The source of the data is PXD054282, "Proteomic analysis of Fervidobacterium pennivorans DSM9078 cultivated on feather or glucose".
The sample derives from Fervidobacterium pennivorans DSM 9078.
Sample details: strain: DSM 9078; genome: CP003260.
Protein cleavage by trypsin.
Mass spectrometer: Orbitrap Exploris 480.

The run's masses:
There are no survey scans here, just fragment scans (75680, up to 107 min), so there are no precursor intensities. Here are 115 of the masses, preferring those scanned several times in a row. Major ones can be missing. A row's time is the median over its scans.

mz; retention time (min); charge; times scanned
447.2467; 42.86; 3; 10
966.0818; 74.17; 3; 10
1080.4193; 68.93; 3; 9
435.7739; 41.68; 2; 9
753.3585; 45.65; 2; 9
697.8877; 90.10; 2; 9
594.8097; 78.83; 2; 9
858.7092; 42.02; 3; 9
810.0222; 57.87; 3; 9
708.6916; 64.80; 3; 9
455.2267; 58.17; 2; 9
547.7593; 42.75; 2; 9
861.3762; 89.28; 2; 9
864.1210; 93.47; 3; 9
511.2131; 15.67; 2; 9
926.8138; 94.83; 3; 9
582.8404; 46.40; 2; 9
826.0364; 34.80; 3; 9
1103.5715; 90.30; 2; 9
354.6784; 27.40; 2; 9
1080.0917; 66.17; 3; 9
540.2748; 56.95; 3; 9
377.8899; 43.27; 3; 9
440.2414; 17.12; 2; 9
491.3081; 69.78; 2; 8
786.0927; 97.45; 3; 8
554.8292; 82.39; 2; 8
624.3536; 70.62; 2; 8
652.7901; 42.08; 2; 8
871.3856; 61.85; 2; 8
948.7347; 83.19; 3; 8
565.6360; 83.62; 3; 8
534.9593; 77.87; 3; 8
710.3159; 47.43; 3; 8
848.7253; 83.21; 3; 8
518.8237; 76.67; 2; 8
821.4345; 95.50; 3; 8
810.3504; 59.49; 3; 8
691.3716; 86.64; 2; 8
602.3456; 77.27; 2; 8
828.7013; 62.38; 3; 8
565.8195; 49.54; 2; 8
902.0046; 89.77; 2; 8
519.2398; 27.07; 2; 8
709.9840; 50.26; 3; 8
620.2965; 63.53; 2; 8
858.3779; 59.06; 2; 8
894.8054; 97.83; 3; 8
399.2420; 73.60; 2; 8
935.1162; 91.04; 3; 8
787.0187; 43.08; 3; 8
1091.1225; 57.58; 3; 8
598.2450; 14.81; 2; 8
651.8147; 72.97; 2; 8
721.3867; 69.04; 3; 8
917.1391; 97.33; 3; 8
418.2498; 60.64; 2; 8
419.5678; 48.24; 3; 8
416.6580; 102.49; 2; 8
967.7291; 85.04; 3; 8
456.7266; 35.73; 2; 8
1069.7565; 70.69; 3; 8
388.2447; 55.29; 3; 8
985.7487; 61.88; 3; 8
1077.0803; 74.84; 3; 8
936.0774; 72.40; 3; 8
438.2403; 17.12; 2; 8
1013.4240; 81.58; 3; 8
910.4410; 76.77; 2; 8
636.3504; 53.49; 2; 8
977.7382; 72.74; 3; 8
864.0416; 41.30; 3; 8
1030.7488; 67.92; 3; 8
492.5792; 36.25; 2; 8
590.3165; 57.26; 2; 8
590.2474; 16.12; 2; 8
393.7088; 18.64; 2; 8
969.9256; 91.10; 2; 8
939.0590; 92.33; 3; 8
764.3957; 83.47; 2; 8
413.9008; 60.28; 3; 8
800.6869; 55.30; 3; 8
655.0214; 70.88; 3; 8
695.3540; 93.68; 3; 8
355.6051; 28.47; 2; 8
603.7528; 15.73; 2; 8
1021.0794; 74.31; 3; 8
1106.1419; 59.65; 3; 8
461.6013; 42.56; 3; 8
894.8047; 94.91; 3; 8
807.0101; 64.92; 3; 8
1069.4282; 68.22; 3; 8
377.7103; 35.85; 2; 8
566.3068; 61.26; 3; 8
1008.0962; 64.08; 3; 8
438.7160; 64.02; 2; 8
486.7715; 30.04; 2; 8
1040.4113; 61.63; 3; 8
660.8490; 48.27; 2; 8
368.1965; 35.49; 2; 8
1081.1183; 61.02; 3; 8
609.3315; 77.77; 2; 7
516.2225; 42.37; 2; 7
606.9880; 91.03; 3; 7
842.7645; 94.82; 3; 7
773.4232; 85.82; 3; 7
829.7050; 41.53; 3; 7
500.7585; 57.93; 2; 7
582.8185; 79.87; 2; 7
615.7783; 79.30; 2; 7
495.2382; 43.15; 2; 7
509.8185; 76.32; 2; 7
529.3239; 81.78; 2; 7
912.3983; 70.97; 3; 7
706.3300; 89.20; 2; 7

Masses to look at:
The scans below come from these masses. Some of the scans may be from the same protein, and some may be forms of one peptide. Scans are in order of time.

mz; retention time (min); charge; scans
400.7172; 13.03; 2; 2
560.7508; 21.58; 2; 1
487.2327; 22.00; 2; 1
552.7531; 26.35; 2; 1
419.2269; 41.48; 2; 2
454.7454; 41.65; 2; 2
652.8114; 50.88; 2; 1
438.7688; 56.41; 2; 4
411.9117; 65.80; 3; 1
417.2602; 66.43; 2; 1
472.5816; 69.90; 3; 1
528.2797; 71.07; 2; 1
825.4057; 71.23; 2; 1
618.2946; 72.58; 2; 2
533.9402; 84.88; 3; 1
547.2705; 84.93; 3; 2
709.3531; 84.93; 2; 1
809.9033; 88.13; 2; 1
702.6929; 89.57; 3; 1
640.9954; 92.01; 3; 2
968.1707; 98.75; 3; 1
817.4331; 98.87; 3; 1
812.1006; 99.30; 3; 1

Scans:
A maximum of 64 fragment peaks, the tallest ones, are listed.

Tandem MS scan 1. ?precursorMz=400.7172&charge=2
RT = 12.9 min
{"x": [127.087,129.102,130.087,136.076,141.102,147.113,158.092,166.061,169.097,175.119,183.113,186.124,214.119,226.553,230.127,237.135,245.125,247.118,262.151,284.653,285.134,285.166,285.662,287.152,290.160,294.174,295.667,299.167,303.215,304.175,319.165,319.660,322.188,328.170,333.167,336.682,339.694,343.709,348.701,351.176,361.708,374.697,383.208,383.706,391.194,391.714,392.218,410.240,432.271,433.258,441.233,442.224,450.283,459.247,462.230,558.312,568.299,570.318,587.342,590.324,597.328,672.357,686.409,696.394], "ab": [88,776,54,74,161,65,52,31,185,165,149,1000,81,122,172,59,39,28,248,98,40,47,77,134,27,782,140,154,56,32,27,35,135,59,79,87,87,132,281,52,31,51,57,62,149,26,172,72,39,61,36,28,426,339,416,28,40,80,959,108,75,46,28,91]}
Peak labels: 175.119 = y1 +R; 262.151 = y2 +S; 391.194 = y3 +E; 462.230 = y4 +A; 590.324 = y5 +K; 295.667 = y5++; 410.240 = b4; 158.092 = y1-NH3; 245.125 = y2-NH3; 287.152 = y5-NH3++; 183.113 = a2; 391.714 = prec-H2O++
Candidate: [Gln->pyro-Glu]-QVKAESR, almost certain, 99%
Source protein: Ornithine carbamoyltransferase (argF, H9UC34)

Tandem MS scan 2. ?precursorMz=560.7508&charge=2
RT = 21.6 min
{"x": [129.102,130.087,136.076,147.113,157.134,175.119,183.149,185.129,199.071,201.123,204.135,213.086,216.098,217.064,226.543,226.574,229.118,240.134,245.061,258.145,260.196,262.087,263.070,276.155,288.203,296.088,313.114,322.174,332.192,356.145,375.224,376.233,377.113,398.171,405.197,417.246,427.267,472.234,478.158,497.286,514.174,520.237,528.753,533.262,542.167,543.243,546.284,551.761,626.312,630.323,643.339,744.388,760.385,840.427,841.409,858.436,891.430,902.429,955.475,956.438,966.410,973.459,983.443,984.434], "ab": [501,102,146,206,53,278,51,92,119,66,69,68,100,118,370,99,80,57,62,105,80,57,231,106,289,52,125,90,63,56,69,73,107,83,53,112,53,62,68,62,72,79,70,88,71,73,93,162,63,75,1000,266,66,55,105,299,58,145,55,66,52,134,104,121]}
Peak labels: 175.119 = y1 +R; 288.203 = y2 +I; 417.246 = y3 +E; 546.284 = y4 +E; 643.339 = y5 +P; 322.174 = y5++; 744.388 = y6 +T; 858.436 = y7 +N; 973.459 = y8 +D; 263.070 = b2 +M[Oxidation]D; 377.113 = b3 +N; 478.158 = b4 +T; 626.312 = y5-NH3; 840.427 = y7-H2O; 841.409 = y7-NH3; 956.438 = y8-NH3; 199.071 = b2-CH4SO; 245.061 = b2-H2O; 313.114 = b3-CH4SO; 528.753 = prec-CH4SO++; 216.098 = int NT; 356.145 = int PEE
Candidate: M[Oxidation]DNTPEEIR, almost certain, 99%
Source protein: Ornithine carbamoyltransferase (argF, H9UC34)

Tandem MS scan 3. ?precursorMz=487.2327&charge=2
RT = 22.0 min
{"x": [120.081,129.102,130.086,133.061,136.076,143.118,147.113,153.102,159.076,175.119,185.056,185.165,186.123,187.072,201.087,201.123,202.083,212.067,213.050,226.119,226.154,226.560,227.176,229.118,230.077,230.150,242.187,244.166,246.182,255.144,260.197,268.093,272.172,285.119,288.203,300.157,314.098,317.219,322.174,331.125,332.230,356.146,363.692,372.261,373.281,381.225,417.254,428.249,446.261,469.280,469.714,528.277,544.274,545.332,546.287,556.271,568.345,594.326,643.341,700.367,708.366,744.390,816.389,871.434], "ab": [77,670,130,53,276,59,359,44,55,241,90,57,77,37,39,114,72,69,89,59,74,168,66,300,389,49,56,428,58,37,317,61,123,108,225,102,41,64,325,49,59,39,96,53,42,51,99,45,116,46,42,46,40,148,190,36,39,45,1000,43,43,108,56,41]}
Compared with scan 2, the neutral mass is about 147.04 Da lighter. Shared peaks include that scan's y1, y2, y4, y5, y5++ and y6. Shifted by that mass: scan 2's b3 to 230.077 (b2 here), b4 to 331.125 (b3 here).
Peak labels: 175.119 = y1 +R; 288.203 = y2 +I; 546.287 = y4 +EE; 643.341 = y5 +P; 322.174 = y5++; 744.390 = y6 +T; 230.077 = b2 +DN; 331.125 = b3 +T; 528.277 = y4-H2O; 363.692 = y6-H2O++; 212.067 = b2-H2O; 213.050 = b2-NH3; 314.098 = b3-NH3; 202.083 = a2; 356.146 = int PEE
Candidate: DNTPEEIR, almost certain, 98%
Source protein: Ornithine carbamoyltransferase (argF, H9UC34)

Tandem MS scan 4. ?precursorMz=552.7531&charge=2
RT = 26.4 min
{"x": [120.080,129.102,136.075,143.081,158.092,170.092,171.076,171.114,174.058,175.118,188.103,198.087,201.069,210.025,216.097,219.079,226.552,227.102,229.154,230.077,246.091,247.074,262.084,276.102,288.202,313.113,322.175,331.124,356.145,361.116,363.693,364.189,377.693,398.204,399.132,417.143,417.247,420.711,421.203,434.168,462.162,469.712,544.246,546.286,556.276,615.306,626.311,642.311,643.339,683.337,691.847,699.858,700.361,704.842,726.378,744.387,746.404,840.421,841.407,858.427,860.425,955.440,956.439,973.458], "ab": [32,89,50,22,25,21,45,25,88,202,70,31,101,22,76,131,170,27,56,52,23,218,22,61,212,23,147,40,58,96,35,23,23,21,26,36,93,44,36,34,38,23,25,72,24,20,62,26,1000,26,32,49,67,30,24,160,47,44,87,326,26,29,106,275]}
Against scan 2, the neutral mass is about 16.00 Da lighter. The peaks in common include scan 2's y2, y3, y4, y5, y5++, y6, y7 and y8. Shifted by that mass: that scan's b2 to 247.074, b3 to 361.116, b4 to 462.162.
Peak labels: 175.118 = y1 +R; 288.202 = y2 +I; 417.247 = y3 +E; 546.286 = y4 +E; 643.339 = y5 +P; 322.175 = y5++; 744.387 = y6 +T; 858.427 = y7 +N; 973.458 = y8 +D; 247.074 = b2 +MD; 361.116 = b3 +N; 462.162 = b4 +T; 158.092 = y1-NH3; 626.311 = y5-NH3; 726.378 = y6-H2O; 363.693 = y6-H2O++; 364.189 = y6-NH3++; 840.421 = y7-H2O; 841.407 = y7-NH3; 420.711 = y7-H2O++; 421.203 = y7-NH3++; 955.440 = y8-H2O; 956.439 = y8-NH3; 219.079 = a2; 434.168 = a4; 188.103 = int NT-CO; 198.087 = int NT-H2O; 216.097 = int NT; 227.102 = int PE; 230.077 = int DN; 313.113 = int DNT-H2O; 331.124 = int DNT; 356.145 = int PEE
Candidate: MDNTPEEIR, almost certain, 99%
Source protein: Ornithine carbamoyltransferase (argF, H9UC34)

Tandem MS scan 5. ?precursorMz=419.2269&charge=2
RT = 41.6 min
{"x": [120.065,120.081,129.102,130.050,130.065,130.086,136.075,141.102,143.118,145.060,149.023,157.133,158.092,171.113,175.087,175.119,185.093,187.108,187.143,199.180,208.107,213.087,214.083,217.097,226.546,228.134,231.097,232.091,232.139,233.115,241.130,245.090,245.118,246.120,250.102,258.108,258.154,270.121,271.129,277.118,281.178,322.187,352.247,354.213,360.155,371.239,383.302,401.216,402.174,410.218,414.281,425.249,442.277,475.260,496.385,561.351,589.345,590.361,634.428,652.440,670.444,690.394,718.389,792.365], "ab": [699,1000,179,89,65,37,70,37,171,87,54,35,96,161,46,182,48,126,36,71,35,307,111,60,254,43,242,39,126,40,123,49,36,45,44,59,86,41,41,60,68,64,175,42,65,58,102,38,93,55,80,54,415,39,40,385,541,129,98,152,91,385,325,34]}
Peak labels: 120.065 = y1 +T; 258.154 = b2 +TR; 371.239 = b3 +L; 442.277 = b4 +A; 589.345 = b5 +F; 718.389 = b6 +E; 231.097 = y2-H2O; 241.130 = b2-NH3; 354.213 = b3-NH3; 425.249 = b4-NH3; 414.281 = a4; 561.351 = a5; 690.394 = a6; 410.218 = prec-H2O++; 277.118 = int FE; 120.081 = immonium F
Candidate: TRLAFET, highly likely, 95%
Source protein: Ornithine carbamoyltransferase (argF, H9UC34)

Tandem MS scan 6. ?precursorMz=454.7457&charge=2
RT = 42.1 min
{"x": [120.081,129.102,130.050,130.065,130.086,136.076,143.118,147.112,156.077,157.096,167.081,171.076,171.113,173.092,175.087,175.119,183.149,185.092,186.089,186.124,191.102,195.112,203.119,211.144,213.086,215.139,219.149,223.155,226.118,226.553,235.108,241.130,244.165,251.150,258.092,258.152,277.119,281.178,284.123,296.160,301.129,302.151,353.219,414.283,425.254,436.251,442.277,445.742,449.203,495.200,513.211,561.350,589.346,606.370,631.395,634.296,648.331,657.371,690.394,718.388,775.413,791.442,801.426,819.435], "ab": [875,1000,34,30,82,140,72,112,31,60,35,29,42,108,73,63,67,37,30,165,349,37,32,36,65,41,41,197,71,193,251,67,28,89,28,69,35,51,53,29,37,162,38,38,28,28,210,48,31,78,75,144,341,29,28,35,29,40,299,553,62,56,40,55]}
Against scan 5, the neutral mass is about 71.04 Da heavier. The peaks in common include that scan's b4, b5 and b6. Moved by the same mass: scan 5's y1 to 191.102 (y2 here).
Peak labels: 191.102 = y2 +TA; 442.277 = b4; 589.346 = b5 +F; 718.388 = b6 +E; 819.435 = b7 +T; 173.092 = y2-H2O; 449.203 = y4-H2O; 241.130 = b2-NH3; 425.254 = b4-NH3; 801.426 = b7-H2O; 414.283 = a4; 561.350 = a5; 690.394 = a6; 791.442 = a7; 445.742 = prec-H2O++; 120.081 = immonium F
Candidate: TRLAFETA, almost certain, 99%
Source protein: Ornithine carbamoyltransferase (argF, H9UC34)

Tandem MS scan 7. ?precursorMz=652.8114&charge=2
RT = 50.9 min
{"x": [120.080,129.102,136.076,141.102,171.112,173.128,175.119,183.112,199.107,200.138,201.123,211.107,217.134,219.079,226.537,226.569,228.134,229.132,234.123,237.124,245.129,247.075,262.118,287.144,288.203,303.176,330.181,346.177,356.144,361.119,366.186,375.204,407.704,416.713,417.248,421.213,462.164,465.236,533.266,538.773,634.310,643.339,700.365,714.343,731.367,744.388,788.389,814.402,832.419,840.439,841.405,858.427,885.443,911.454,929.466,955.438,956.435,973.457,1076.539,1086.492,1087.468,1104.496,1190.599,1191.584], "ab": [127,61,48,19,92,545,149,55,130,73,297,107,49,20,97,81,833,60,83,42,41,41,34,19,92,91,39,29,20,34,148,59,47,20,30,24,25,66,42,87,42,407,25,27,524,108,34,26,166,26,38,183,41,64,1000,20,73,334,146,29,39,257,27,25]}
Against scan 4, this peptide measures about 200.12 Da heavier. Shared peaks include that scan's y1, y2, y3, y5, y6, y7 and y8.
Peak labels: 175.119 = y1 +R; 288.203 = y2 +I; 417.248 = y3 +E; 643.339 = y5 +PE; 744.388 = y6 +T; 858.427 = y7 +N; 973.457 = y8 +D; 1104.496 = y9 +M; 201.123 = b2 +SL; 841.405 = y7-NH3; 955.438 = y8-H2O; 956.435 = y8-NH3; 1086.492 = y9-H2O; 1087.468 = y9-NH3; 183.112 = b2-H2O; 173.128 = a2; 356.144 = int PEE; 361.119 = int MDN; 462.164 = int MDNT
Candidate: SLMDNTPEEIR, almost certain, 99%
Source protein: Ornithine carbamoyltransferase (argF, H9UC34)

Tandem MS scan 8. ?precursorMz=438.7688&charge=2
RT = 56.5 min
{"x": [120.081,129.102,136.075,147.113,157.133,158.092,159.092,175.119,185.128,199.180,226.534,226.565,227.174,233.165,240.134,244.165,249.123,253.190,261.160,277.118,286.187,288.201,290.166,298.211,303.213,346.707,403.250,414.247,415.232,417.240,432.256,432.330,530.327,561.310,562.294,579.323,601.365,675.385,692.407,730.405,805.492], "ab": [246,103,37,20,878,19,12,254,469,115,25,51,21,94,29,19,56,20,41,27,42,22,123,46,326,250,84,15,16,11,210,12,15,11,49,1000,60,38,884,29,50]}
Peak labels: 175.119 = y1 +R; 303.213 = y2 +K; 432.256 = y3 +E; 579.323 = y4 +F; 290.166 = y4++; 692.407 = y5 +I; 346.707 = y5++; 805.492 = y6 +L; 403.250 = y6++; 185.128 = b2 +AL; 298.211 = b3 +I; 158.092 = y1-NH3; 286.187 = y2-NH3; 414.247 = y3-H2O; 415.232 = y3-NH3; 561.310 = y4-H2O; 562.294 = y4-NH3; 675.385 = y5-NH3; 157.133 = a2; 199.180 = int LI-CO; 227.174 = int LI; 233.165 = int IF-CO; 249.123 = int FE-CO; 261.160 = int IF; 277.118 = int FE; 120.081 = immonium F
Candidate: ALIFEKR, almost certain, 99%
Source protein: Ornithine carbamoyltransferase (argF, H9UC34)

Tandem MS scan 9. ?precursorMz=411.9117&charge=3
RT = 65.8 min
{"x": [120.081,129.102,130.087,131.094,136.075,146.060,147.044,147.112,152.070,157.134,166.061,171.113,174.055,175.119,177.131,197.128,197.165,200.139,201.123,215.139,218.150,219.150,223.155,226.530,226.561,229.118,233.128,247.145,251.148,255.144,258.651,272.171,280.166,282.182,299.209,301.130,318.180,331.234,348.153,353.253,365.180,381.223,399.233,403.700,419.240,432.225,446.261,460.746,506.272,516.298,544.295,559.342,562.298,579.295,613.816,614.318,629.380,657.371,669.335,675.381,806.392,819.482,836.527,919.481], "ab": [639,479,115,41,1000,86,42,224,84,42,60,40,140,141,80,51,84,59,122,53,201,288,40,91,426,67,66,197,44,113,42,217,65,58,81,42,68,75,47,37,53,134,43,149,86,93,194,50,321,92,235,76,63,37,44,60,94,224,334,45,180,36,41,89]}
Peak labels: 147.112 = y1 +K; 218.150 = y2 +A; 331.234 = y3 +I; 446.261 = y4 +D; 559.342 = y5 +L; 399.233 = b3 +EIR; 562.298 = b4 +Y; 675.381 = b5 +L; 129.102 = y1-H2O; 130.087 = y1-NH3; 200.139 = y2-H2O; 201.123 = y2-NH3; 381.223 = b3-H2O; 657.371 = b5-H2O; 215.139 = a2; 136.075 = immonium Y
Candidate: EIRYLLDIAK, almost certain, 99%
Source protein: Ornithine carbamoyltransferase (argF, H9UC34)

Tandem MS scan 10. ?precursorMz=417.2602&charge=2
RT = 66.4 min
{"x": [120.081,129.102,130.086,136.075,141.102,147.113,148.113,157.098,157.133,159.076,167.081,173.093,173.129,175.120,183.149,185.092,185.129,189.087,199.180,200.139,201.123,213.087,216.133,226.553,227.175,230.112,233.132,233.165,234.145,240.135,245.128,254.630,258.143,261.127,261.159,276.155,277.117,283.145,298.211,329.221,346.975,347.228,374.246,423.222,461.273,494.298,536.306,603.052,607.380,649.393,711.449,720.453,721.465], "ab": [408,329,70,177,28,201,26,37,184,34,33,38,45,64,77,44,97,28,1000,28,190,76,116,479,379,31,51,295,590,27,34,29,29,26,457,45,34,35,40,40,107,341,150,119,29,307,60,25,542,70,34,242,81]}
Peak labels: 147.113 = y1 +K; 276.155 = y2 +E; 423.222 = y3 +F; 536.306 = y4 +I; 649.393 = y5 +L; 185.129 = b2 +LA; 298.211 = b3 +L; 129.102 = y1-H2O; 130.086 = y1-NH3; 258.143 = y2-H2O; 157.133 = a2; 120.081 = immonium F
Candidate: LALIFEK, more likely than not, 65%
Source protein: Ornithine carbamoyltransferase (argF, H9UC34), if the peptide is right

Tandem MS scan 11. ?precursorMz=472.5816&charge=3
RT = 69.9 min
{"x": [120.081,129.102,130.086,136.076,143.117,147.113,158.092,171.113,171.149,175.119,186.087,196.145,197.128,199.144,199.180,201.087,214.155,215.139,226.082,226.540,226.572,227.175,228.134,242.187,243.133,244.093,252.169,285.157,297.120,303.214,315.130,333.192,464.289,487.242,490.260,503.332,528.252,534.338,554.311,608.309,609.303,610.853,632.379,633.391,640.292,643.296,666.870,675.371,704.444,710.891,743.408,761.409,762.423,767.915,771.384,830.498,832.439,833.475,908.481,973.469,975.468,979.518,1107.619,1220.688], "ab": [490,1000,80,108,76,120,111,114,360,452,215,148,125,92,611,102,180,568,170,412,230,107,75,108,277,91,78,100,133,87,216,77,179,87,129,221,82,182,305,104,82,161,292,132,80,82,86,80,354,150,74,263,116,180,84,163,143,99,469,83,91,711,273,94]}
Peak labels: no assignments
Candidate: no confident match

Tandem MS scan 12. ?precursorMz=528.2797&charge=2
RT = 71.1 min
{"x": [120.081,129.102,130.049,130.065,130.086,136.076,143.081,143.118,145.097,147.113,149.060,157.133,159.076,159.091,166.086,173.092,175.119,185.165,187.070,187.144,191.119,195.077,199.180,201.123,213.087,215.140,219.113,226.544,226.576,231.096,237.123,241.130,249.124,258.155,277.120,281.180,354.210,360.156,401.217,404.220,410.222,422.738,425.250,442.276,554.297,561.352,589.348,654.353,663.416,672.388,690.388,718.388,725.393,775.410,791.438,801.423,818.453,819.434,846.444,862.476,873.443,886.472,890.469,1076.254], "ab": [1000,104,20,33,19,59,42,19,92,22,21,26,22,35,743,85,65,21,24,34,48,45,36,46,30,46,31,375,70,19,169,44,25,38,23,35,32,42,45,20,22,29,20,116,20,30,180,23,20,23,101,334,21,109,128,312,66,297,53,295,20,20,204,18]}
Relative to scan 6, the neutral mass is about 147.07 Da heavier. The peaks in common include scan 6's b4, b5, b6 and b7.
Peak labels: 166.086 = y1 +F; 237.123 = y2 +A; 258.155 = b2 +TR; 442.276 = b4 +LA; 589.348 = b5 +F; 718.388 = b6 +E; 819.434 = b7 +T; 410.222 = b7++; 890.469 = b8 +A; 219.113 = y2-H2O; 241.130 = b2-NH3; 354.210 = b3-NH3; 425.250 = b4-NH3; 801.423 = b7-H2O; 401.217 = b7-H2O++; 873.443 = b8-NH3; 561.352 = a5; 690.388 = a6; 791.438 = a7; 862.476 = a8; 145.097 = int TA-CO; 173.092 = int TA; 213.087 = int ET-H2O; 231.096 = int ET; 249.124 = int FE-CO; 277.120 = int FE; 120.081 = immonium F
Candidate: TRLAFETAF, almost certain, 99%
Source protein: Ornithine carbamoyltransferase (argF, H9UC34)

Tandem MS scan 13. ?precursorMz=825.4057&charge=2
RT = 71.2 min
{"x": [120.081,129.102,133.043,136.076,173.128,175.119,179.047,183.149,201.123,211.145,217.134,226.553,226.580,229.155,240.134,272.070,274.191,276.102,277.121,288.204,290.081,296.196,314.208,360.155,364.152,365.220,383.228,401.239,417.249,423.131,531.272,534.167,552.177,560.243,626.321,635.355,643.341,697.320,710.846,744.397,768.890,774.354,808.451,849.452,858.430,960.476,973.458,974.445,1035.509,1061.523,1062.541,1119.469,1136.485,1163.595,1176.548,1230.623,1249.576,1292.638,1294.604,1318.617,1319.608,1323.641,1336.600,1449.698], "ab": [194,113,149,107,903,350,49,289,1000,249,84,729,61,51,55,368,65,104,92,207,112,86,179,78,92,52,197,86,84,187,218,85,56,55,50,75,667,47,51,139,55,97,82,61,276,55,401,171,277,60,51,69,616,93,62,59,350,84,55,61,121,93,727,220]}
Against scan 7, this peptide measures about 345.19 Da heavier. Shared peaks include scan 7's b2, y1, y2, y3, y5, y6, y7 and y8. Shifted by that mass: scan 7's y9 to 1449.698 (y12 here).
Peak labels: 175.119 = y1 +R; 288.204 = y2 +I; 417.249 = y3 +E; 643.341 = y5 +PE; 744.397 = y6 +T; 858.430 = y7 +N; 973.458 = y8 +D; 1136.485 = y9 +M[Dioxidation]; 1249.576 = y10 +L; 1336.600 = y11 +S; 1449.698 = y12 +L; 201.123 = b2 +SI; 314.208 = b3 +L; 401.239 = b4 +S; 626.321 = y5-NH3; 1119.469 = y9-NH3; 560.243 = y9-NH3++; 296.196 = b3-H2O; 383.228 = b4-H2O; 173.128 = a2; 277.121 = int LM[Dioxidation]; 364.152 = int SLM[Dioxidation]
Candidate: SILSLM[Dioxidation]DNTPEEIR, highly likely, 90%
Source protein: Ornithine carbamoyltransferase (argF, H9UC34)

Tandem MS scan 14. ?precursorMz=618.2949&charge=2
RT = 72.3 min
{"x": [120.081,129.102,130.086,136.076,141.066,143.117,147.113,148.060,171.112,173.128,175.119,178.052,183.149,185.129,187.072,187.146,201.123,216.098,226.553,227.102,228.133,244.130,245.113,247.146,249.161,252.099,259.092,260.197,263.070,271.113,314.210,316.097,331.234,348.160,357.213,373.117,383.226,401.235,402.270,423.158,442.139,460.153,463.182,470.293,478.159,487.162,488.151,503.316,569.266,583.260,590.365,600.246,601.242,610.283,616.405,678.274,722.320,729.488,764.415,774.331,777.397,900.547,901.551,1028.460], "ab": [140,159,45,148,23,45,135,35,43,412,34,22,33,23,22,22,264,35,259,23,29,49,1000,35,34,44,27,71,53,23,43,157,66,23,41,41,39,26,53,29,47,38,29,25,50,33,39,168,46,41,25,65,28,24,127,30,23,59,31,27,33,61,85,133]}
Compared with scan 13, this peptide measures about 414.22 Da lighter. Recurring here: that scan's b2, b3 and b4.
Peak labels: 148.060 = y1 +E; 245.113 = y2 +P; 201.123 = b2 +SI; 314.210 = b3 +L; 401.235 = b4 +S; 227.102 = y2-H2O; 383.226 = b4-H2O; 173.128 = a2; 348.160 = int SLM[Oxidation]; 463.182 = int SLM[Oxidation]D; 478.159 = int M[Oxidation]DNT
Candidate: SILSLM[Oxidation]DNTPE, almost certain, 99%
Source protein: Ornithine carbamoyltransferase (argF, H9UC34)

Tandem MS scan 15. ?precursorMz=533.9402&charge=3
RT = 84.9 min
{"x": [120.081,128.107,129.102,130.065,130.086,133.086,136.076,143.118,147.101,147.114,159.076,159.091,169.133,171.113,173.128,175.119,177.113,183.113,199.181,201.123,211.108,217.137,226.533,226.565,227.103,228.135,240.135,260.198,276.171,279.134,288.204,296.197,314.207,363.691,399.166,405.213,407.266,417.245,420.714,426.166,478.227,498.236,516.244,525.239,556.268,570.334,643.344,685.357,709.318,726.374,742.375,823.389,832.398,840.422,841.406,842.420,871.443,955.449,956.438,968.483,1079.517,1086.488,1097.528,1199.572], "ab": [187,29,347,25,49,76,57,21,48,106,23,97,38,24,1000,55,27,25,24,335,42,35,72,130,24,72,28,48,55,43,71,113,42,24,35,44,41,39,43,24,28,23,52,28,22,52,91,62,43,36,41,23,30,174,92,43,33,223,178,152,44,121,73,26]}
Relative to scan 13, this peptide measures about 50.00 Da lighter. Shared peaks include that scan's b2, b3, y1, y2, y3 and y5. Moved by the same mass: that scan's y9 to 1086.488, y10 to 1199.572.
Peak labels: 175.119 = y1 +R; 288.204 = y2 +I; 417.245 = y3 +E; 643.344 = y5 +PE; 726.374 = y6 +T[Dehydrated]; 363.691 = y6++; 840.422 = y7 +N; 420.714 = y7++; 955.449 = y8 +D; 478.227 = y8++; 1086.488 = y9 +M; 1199.572 = y10 +L; 201.123 = b2 +SI; 314.207 = b3 +L; 823.389 = y7-NH3; 183.113 = b2-H2O; 296.197 = b3-H2O; 742.375 = b7-H2O; 173.128 = a2; 227.103 = int PE
Candidate: SILSLMDNT[Dehydrated]PEEIR, highly likely, 90%
Source protein: Ornithine carbamoyltransferase (argF, H9UC34)

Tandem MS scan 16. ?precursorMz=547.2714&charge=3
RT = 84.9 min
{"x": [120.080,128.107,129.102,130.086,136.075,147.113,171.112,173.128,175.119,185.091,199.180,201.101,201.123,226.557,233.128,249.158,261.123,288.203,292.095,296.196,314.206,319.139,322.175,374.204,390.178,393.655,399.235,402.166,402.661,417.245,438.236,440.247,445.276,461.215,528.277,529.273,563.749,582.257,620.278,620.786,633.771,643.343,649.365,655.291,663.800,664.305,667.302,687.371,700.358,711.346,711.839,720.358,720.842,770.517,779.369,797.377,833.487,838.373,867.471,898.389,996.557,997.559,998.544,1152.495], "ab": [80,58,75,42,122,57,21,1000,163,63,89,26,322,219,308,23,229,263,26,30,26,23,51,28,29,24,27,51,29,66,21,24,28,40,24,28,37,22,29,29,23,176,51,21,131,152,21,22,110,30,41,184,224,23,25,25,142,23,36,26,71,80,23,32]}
Relative to scan 13, this peptide measures about 10.00 Da lighter. Recurring here: scan 13's b2, b3, y1, y2, y3 and y5.
Peak labels: 175.119 = y1 +R; 288.203 = y2 +I; 417.245 = y3 +E; 643.343 = y5 +PE; 322.175 = y5++; 563.749 = y9++; 620.278 = y10++ +L; 663.800 = y11++ +S; 720.358 = y12++ +L; 201.123 = b2 +SI; 314.206 = b3 +L; 399.235 = y3-H2O; 528.277 = y4-H2O; 655.291 = y11-NH3++; 711.346 = y12-H2O++; 711.839 = y12-NH3++; 296.196 = b3-H2O; 173.128 = a2; 620.786 = y10++ 13C; 664.305 = y11++ 13C
Candidate: SILSLMDNTPEEIR with a sodium ion in place of a proton (+21.982 Da) (unlocalised), highly likely, 90%
Source protein: Ornithine carbamoyltransferase (argF, H9UC34)

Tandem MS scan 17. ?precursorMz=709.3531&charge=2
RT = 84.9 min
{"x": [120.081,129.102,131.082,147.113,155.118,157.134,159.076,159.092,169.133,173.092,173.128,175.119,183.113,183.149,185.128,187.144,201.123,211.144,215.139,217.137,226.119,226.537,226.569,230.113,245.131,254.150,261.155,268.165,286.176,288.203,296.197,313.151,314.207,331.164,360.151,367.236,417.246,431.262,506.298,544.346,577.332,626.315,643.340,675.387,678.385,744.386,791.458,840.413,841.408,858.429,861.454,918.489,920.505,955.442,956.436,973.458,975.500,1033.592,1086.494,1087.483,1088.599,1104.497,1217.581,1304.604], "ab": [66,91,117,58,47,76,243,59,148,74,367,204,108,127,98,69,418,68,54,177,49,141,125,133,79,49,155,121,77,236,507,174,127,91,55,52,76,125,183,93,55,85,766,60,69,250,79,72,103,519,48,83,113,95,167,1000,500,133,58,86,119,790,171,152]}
Relative to scan 7, the neutral mass is about 113.08 Da heavier. Shared peaks include that scan's y1, y2, y3, y5, y6, y7, y8 and y9. Moved by the same mass: that scan's b2 to 314.207 (b3 here).
Peak labels: 175.119 = y1 +R; 288.203 = y2 +I; 417.246 = y3 +E; 643.340 = y5 +PE; 744.386 = y6 +T; 858.429 = y7 +N; 973.458 = y8 +D; 1104.497 = y9 +M; 1217.581 = y10 +L; 1304.604 = y11 +S; 201.123 = b2 +LS; 314.207 = b3 +L; 626.315 = y5-NH3; 840.413 = y7-H2O; 841.408 = y7-NH3; 955.442 = y8-H2O; 956.436 = y8-NH3; 1086.494 = y9-H2O; 183.113 = b2-H2O; 296.197 = b3-H2O; 173.128 = a2; 217.137 = int LM-CO; 245.131 = int LM; 313.151 = int NTP
Candidate: LSLMDNTPEEIR, almost certain, 99%
Source protein: Ornithine carbamoyltransferase (argF, H9UC34)

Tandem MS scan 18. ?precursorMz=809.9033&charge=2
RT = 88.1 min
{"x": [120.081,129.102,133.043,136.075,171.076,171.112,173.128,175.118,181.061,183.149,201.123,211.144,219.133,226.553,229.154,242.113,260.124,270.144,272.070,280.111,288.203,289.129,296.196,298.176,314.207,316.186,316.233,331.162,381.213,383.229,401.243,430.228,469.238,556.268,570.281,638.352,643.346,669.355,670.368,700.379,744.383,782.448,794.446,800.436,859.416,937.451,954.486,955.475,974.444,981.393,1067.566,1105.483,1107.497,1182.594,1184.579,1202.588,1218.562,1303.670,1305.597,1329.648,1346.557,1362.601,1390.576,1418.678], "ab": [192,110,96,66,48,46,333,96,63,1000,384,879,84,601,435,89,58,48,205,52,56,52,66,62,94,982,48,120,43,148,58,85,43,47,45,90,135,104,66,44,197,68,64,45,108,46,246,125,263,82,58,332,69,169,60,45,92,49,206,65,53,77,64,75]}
Against scan 15, the neutral mass is about 18.99 Da heavier. Shared peaks include that scan's b2, b3, y1, y2 and y5. Moved by the same mass: scan 15's y7 to 859.416, y8 to 974.444, y9 to 1105.483, y10 to 1218.562.
Peak labels: 175.118 = y1 +R; 288.203 = y2 +I; 643.346 = y5 +PEE; 744.383 = y6 +T; 859.416 = y7 +N[Deamidated]; 974.444 = y8 +D; 1105.483 = y9 +M; 1218.562 = y10 +L; 1305.597 = y11 +S; 1418.678 = y12 +L; 201.123 = b2 +SI; 314.207 = b3 +L; 401.243 = b4 +S; 296.196 = b3-H2O; 383.229 = b4-H2O; 173.128 = a2
Candidate: SILSLMDN[Deamidated]TPEEIR, almost certain, 99%
Source protein: Ornithine carbamoyltransferase (argF, H9UC34)

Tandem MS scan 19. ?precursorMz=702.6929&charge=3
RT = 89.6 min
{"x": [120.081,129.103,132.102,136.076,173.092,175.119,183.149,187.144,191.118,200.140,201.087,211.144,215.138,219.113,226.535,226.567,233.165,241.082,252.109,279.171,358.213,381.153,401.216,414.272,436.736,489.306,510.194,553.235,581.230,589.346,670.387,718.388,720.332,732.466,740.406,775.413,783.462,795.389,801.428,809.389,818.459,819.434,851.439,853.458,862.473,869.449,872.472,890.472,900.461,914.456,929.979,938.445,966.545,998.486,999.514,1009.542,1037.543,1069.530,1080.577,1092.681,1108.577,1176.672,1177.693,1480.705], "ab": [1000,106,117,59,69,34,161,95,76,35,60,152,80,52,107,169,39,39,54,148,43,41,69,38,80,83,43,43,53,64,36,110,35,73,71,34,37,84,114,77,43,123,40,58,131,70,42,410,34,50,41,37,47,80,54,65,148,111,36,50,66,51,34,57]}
Compared with scan 12, the neutral mass is about 1050.51 Da heavier. Shared peaks include that scan's b5, b6, b7 and b8.
Peak labels: 132.102 = y1 +L; 279.171 = y2 +F; 489.306 = y4 +PI; 740.406 = y7 +GGH; 869.449 = y8 +E; 998.486 = y9 +E; 1069.530 = y10 +A; 589.346 = b5; 718.388 = b6 +E; 819.434 = b7 +T; 890.472 = b8 +A; 1037.543 = b9 +F; 1108.577 = b10 +A; 1480.705 = b14; 809.389 = b15++ +H; 914.456 = b17++ +PI; 851.439 = y8-H2O; 801.428 = b7-H2O; 401.216 = b7-H2O++; 436.736 = b8-H2O++; 862.473 = a8; 1009.542 = a9; 1080.577 = a10; 173.092 = int TA; 183.149 = int PI-CO; 191.118 = int AF-CO; 201.087 = int AE; 211.144 = int PI; 219.113 = int AF; 252.109 = int GGH; 358.213 = int PIF; 381.153 = int EGGH; 120.081 = immonium F
Candidate: TRLAFETAFAEEGGHPIFL, almost certain, 99%
Source protein: Ornithine carbamoyltransferase (argF, H9UC34)

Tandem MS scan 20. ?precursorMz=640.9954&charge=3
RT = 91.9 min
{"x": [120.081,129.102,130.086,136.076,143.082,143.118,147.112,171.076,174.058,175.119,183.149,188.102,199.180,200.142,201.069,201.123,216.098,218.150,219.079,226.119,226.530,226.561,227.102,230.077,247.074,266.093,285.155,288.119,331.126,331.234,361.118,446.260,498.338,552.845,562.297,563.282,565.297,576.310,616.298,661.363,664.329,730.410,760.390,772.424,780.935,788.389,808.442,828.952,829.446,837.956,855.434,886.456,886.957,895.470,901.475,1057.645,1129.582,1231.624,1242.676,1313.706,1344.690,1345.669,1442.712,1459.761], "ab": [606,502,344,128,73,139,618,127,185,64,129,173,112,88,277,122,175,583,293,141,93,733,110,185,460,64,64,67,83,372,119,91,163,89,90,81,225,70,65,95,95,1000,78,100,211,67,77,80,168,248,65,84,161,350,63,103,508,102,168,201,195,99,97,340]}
Relative to scan 9, the neutral mass is about 687.25 Da heavier. Recurring here: that scan's y1, y2, y3 and y4.
Peak labels: 147.112 = y1 +K; 218.150 = y2 +A; 331.234 = y3 +I; 446.260 = y4 +D; 552.845 = y9++; 730.410 = y12++ +PEE; 780.935 = y13++ +T; 837.956 = y14++ +N; 895.470 = y15++ +D; 247.074 = b2 +MD; 361.118 = b3 +N; 129.102 = y1-H2O; 130.086 = y1-NH3; 201.123 = y2-NH3; 772.424 = y13-NH3++; 828.952 = y14-H2O++; 829.446 = y14-NH3++; 886.456 = y15-H2O++; 886.957 = y15-NH3++; 219.079 = a2; 188.102 = int NT-CO; 216.098 = int NT; 227.102 = int PE; 230.077 = int DN; 331.126 = int DNT; 562.297 = int EIRY; 788.389 = int PEEIRY; 136.076 = immonium Y
Candidate: MDNTPEEIRYLLDIAK, almost certain, 99%
Source protein: Ornithine carbamoyltransferase (argF, H9UC34)

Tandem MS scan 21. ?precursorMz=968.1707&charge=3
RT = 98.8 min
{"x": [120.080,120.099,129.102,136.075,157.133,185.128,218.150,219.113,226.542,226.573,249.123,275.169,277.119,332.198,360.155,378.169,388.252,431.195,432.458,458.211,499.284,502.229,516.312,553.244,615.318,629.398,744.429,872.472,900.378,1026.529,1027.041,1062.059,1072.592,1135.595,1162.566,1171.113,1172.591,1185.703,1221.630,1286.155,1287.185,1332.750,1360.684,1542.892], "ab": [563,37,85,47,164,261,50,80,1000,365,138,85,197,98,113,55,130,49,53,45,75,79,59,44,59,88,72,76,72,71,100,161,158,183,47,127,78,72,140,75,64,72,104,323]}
Peak labels: 218.150 = y2 +AK; 275.169 = y3 +G; 388.252 = y4 +L; 516.312 = y5 +Q; 629.398 = y6 +I; 744.429 = y7 +D; 872.472 = y8 +Q; 1072.592 = y10 +SI; 1185.703 = y11 +L; 1332.750 = y12 +F; 1542.892 = y14 +PI; 1026.529 = y19++; 1062.059 = y20++ +A; 1135.595 = y21++ +F; 1171.113 = y22++ +A; 1221.630 = y23++ +T; 1286.155 = y24++ +E; 185.128 = b2 +LA; 332.198 = b3 +F; 129.102 = y1-H2O; 499.284 = y5-NH3; 615.318 = b6-H2O; 157.133 = a2; 219.113 = int AF; 249.123 = int FE-CO; 277.119 = int FE; 360.155 = int FET-H2O; 378.169 = int FET; 120.080 = immonium F
Candidate: LAFETAFAEEGGHPIFLSIQDIQLGAK, almost certain, 99%
Source protein: Ornithine carbamoyltransferase (argF, H9UC34)

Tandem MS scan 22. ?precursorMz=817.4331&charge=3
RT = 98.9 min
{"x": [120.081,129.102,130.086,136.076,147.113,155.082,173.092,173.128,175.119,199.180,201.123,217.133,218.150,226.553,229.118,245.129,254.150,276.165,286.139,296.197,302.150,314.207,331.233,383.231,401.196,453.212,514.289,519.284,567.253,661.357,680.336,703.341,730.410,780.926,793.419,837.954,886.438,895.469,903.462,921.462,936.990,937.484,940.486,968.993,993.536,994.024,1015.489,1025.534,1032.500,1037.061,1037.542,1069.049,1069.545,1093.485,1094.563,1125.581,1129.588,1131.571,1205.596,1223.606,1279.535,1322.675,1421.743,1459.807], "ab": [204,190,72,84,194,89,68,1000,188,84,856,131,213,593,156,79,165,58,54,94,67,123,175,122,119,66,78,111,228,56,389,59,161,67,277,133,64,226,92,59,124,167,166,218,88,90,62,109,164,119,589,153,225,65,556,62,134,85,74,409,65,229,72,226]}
Compared with scan 14, the neutral mass is about 1214.70 Da heavier. The peaks in common include that scan's b2 and b3. Shifted by that mass: scan 14's y2 to 1459.807 (y12 here).
Peak labels: 147.113 = y1 +K; 218.150 = y2 +A; 331.233 = y3 +I; 1459.807 = y12; 730.410 = y12++; 780.926 = y13++ +T; 837.954 = y14++ +N; 895.469 = y15++ +D; 968.993 = y16++ +M[Oxidation]; 1025.534 = y17++ +L; 1069.049 = y18++ +S; 1125.581 = y19++ +L; 201.123 = b2 +SI; 314.207 = b3 +L; 661.357 = b6 +SLM[Oxidation]; 129.102 = y1-H2O; 130.086 = y1-NH3; 936.990 = y16-CH4SO++; 296.197 = b3-H2O; 383.231 = b4-H2O; 994.024 = b17-H2O++; 173.128 = a2; 229.118 = int LD; 136.076 = immonium Y; 937.484 = y16-CH4SO++ 13C; 1069.545 = y18++ 13C
Candidate: SILSLM[Oxidation]DNTPEEIRYLLDIAK, almost certain, 99%
Source protein: Ornithine carbamoyltransferase (argF, H9UC34)

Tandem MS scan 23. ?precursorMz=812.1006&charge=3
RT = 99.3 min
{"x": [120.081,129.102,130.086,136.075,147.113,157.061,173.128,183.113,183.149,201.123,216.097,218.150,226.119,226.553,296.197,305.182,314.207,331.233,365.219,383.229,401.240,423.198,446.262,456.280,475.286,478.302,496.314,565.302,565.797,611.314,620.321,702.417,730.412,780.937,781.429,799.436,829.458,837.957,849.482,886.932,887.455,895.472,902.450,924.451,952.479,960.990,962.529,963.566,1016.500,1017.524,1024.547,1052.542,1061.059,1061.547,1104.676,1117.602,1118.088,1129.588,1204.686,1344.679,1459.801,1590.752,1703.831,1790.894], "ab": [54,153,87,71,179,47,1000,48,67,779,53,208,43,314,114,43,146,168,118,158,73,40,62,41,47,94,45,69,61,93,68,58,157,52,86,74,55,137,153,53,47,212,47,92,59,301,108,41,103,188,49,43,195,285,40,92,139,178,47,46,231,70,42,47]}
Against scan 22, this peptide measures about 16.00 Da lighter. Shared peaks include scan 22's y1, y2, y3, y12, y12++, y13++, y14++ and y15++. Shifted by that mass, divided by the ion's charge: that scan's y16++ to 960.990, y17++ to 1017.524, y18++ to 1061.059, y19++ to 1117.602.
Peak labels: 147.113 = y1 +K; 218.150 = y2 +A; 331.233 = y3 +I; 446.262 = y4 +D; 1104.676 = y9; 1459.801 = y12 +PEE; 730.412 = y12++; 780.937 = y13++ +T; 837.957 = y14++ +N; 895.472 = y15++ +D; 960.990 = y16++ +M; 1017.524 = y17++ +L; 1061.059 = y18++ +S; 1117.602 = y19++ +L; 201.123 = b2 +SI; 314.207 = b3 +L; 401.240 = b4 +S; 1052.542 = b18++; 129.102 = y1-H2O; 130.086 = y1-NH3; 952.479 = y16-NH3++; 183.113 = b2-H2O; 296.197 = b3-H2O; 383.229 = b4-H2O; 496.314 = b5-H2O; 173.128 = a2; 216.097 = int NT; 136.075 = immonium Y
Candidate: SILSLMDNTPEEIRYLLDIAK, almost certain, 99%
Source protein: Ornithine carbamoyltransferase (argF, H9UC34)

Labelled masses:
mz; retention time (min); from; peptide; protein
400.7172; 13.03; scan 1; [Gln->pyro-Glu]-QVKAESR; argF
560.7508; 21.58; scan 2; M[Oxidation]DNTPEEIR; argF
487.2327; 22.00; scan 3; DNTPEEIR; argF
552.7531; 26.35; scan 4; MDNTPEEIR; argF
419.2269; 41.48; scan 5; TRLAFET; argF
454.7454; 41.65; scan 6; TRLAFETA; argF
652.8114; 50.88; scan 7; SLMDNTPEEIR; argF
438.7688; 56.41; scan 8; ALIFEKR; argF
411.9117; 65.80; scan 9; EIRYLLDIAK; argF
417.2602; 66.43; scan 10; LALIFEK (uncertain); argF, if the peptide is right
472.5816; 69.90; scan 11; unknown; -
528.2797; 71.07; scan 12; TRLAFETAF; argF
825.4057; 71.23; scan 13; SILSLM[Dioxidation]DNTPEEIR; argF
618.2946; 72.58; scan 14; SILSLM[Oxidation]DNTPE; argF
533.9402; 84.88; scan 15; SILSLMDNT[Dehydrated]PEEIR; argF
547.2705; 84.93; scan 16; SILSLMDNTPEEIR and a sodium ion in place of a proton (+21.982 Da), position not fixed by the fragments; argF
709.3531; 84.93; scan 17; LSLMDNTPEEIR; argF
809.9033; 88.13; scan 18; SILSLMDN[Deamidated]TPEEIR; argF
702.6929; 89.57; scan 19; TRLAFETAFAEEGGHPIFL; argF
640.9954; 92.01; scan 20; MDNTPEEIRYLLDIAK; argF
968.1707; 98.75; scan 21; LAFETAFAEEGGHPIFLSIQDIQLGAK; argF
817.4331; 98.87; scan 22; SILSLM[Oxidation]DNTPEEIRYLLDIAK; argF
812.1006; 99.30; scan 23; SILSLMDNTPEEIRYLLDIAK; argF

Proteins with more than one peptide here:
- Scans 1, 2, 3, 4, 5, 6, 7, 8, 9, 12, 13, 14, 15, 16, 17, 18, 19, 20, 21, 22 and 23: 16 peptides of Ornithine carbamoyltransferase (argF, H9UC34). These scans cover residues 9-36, 50-56 and 60-88 of its 313 residues. Scan 10 may belong here too.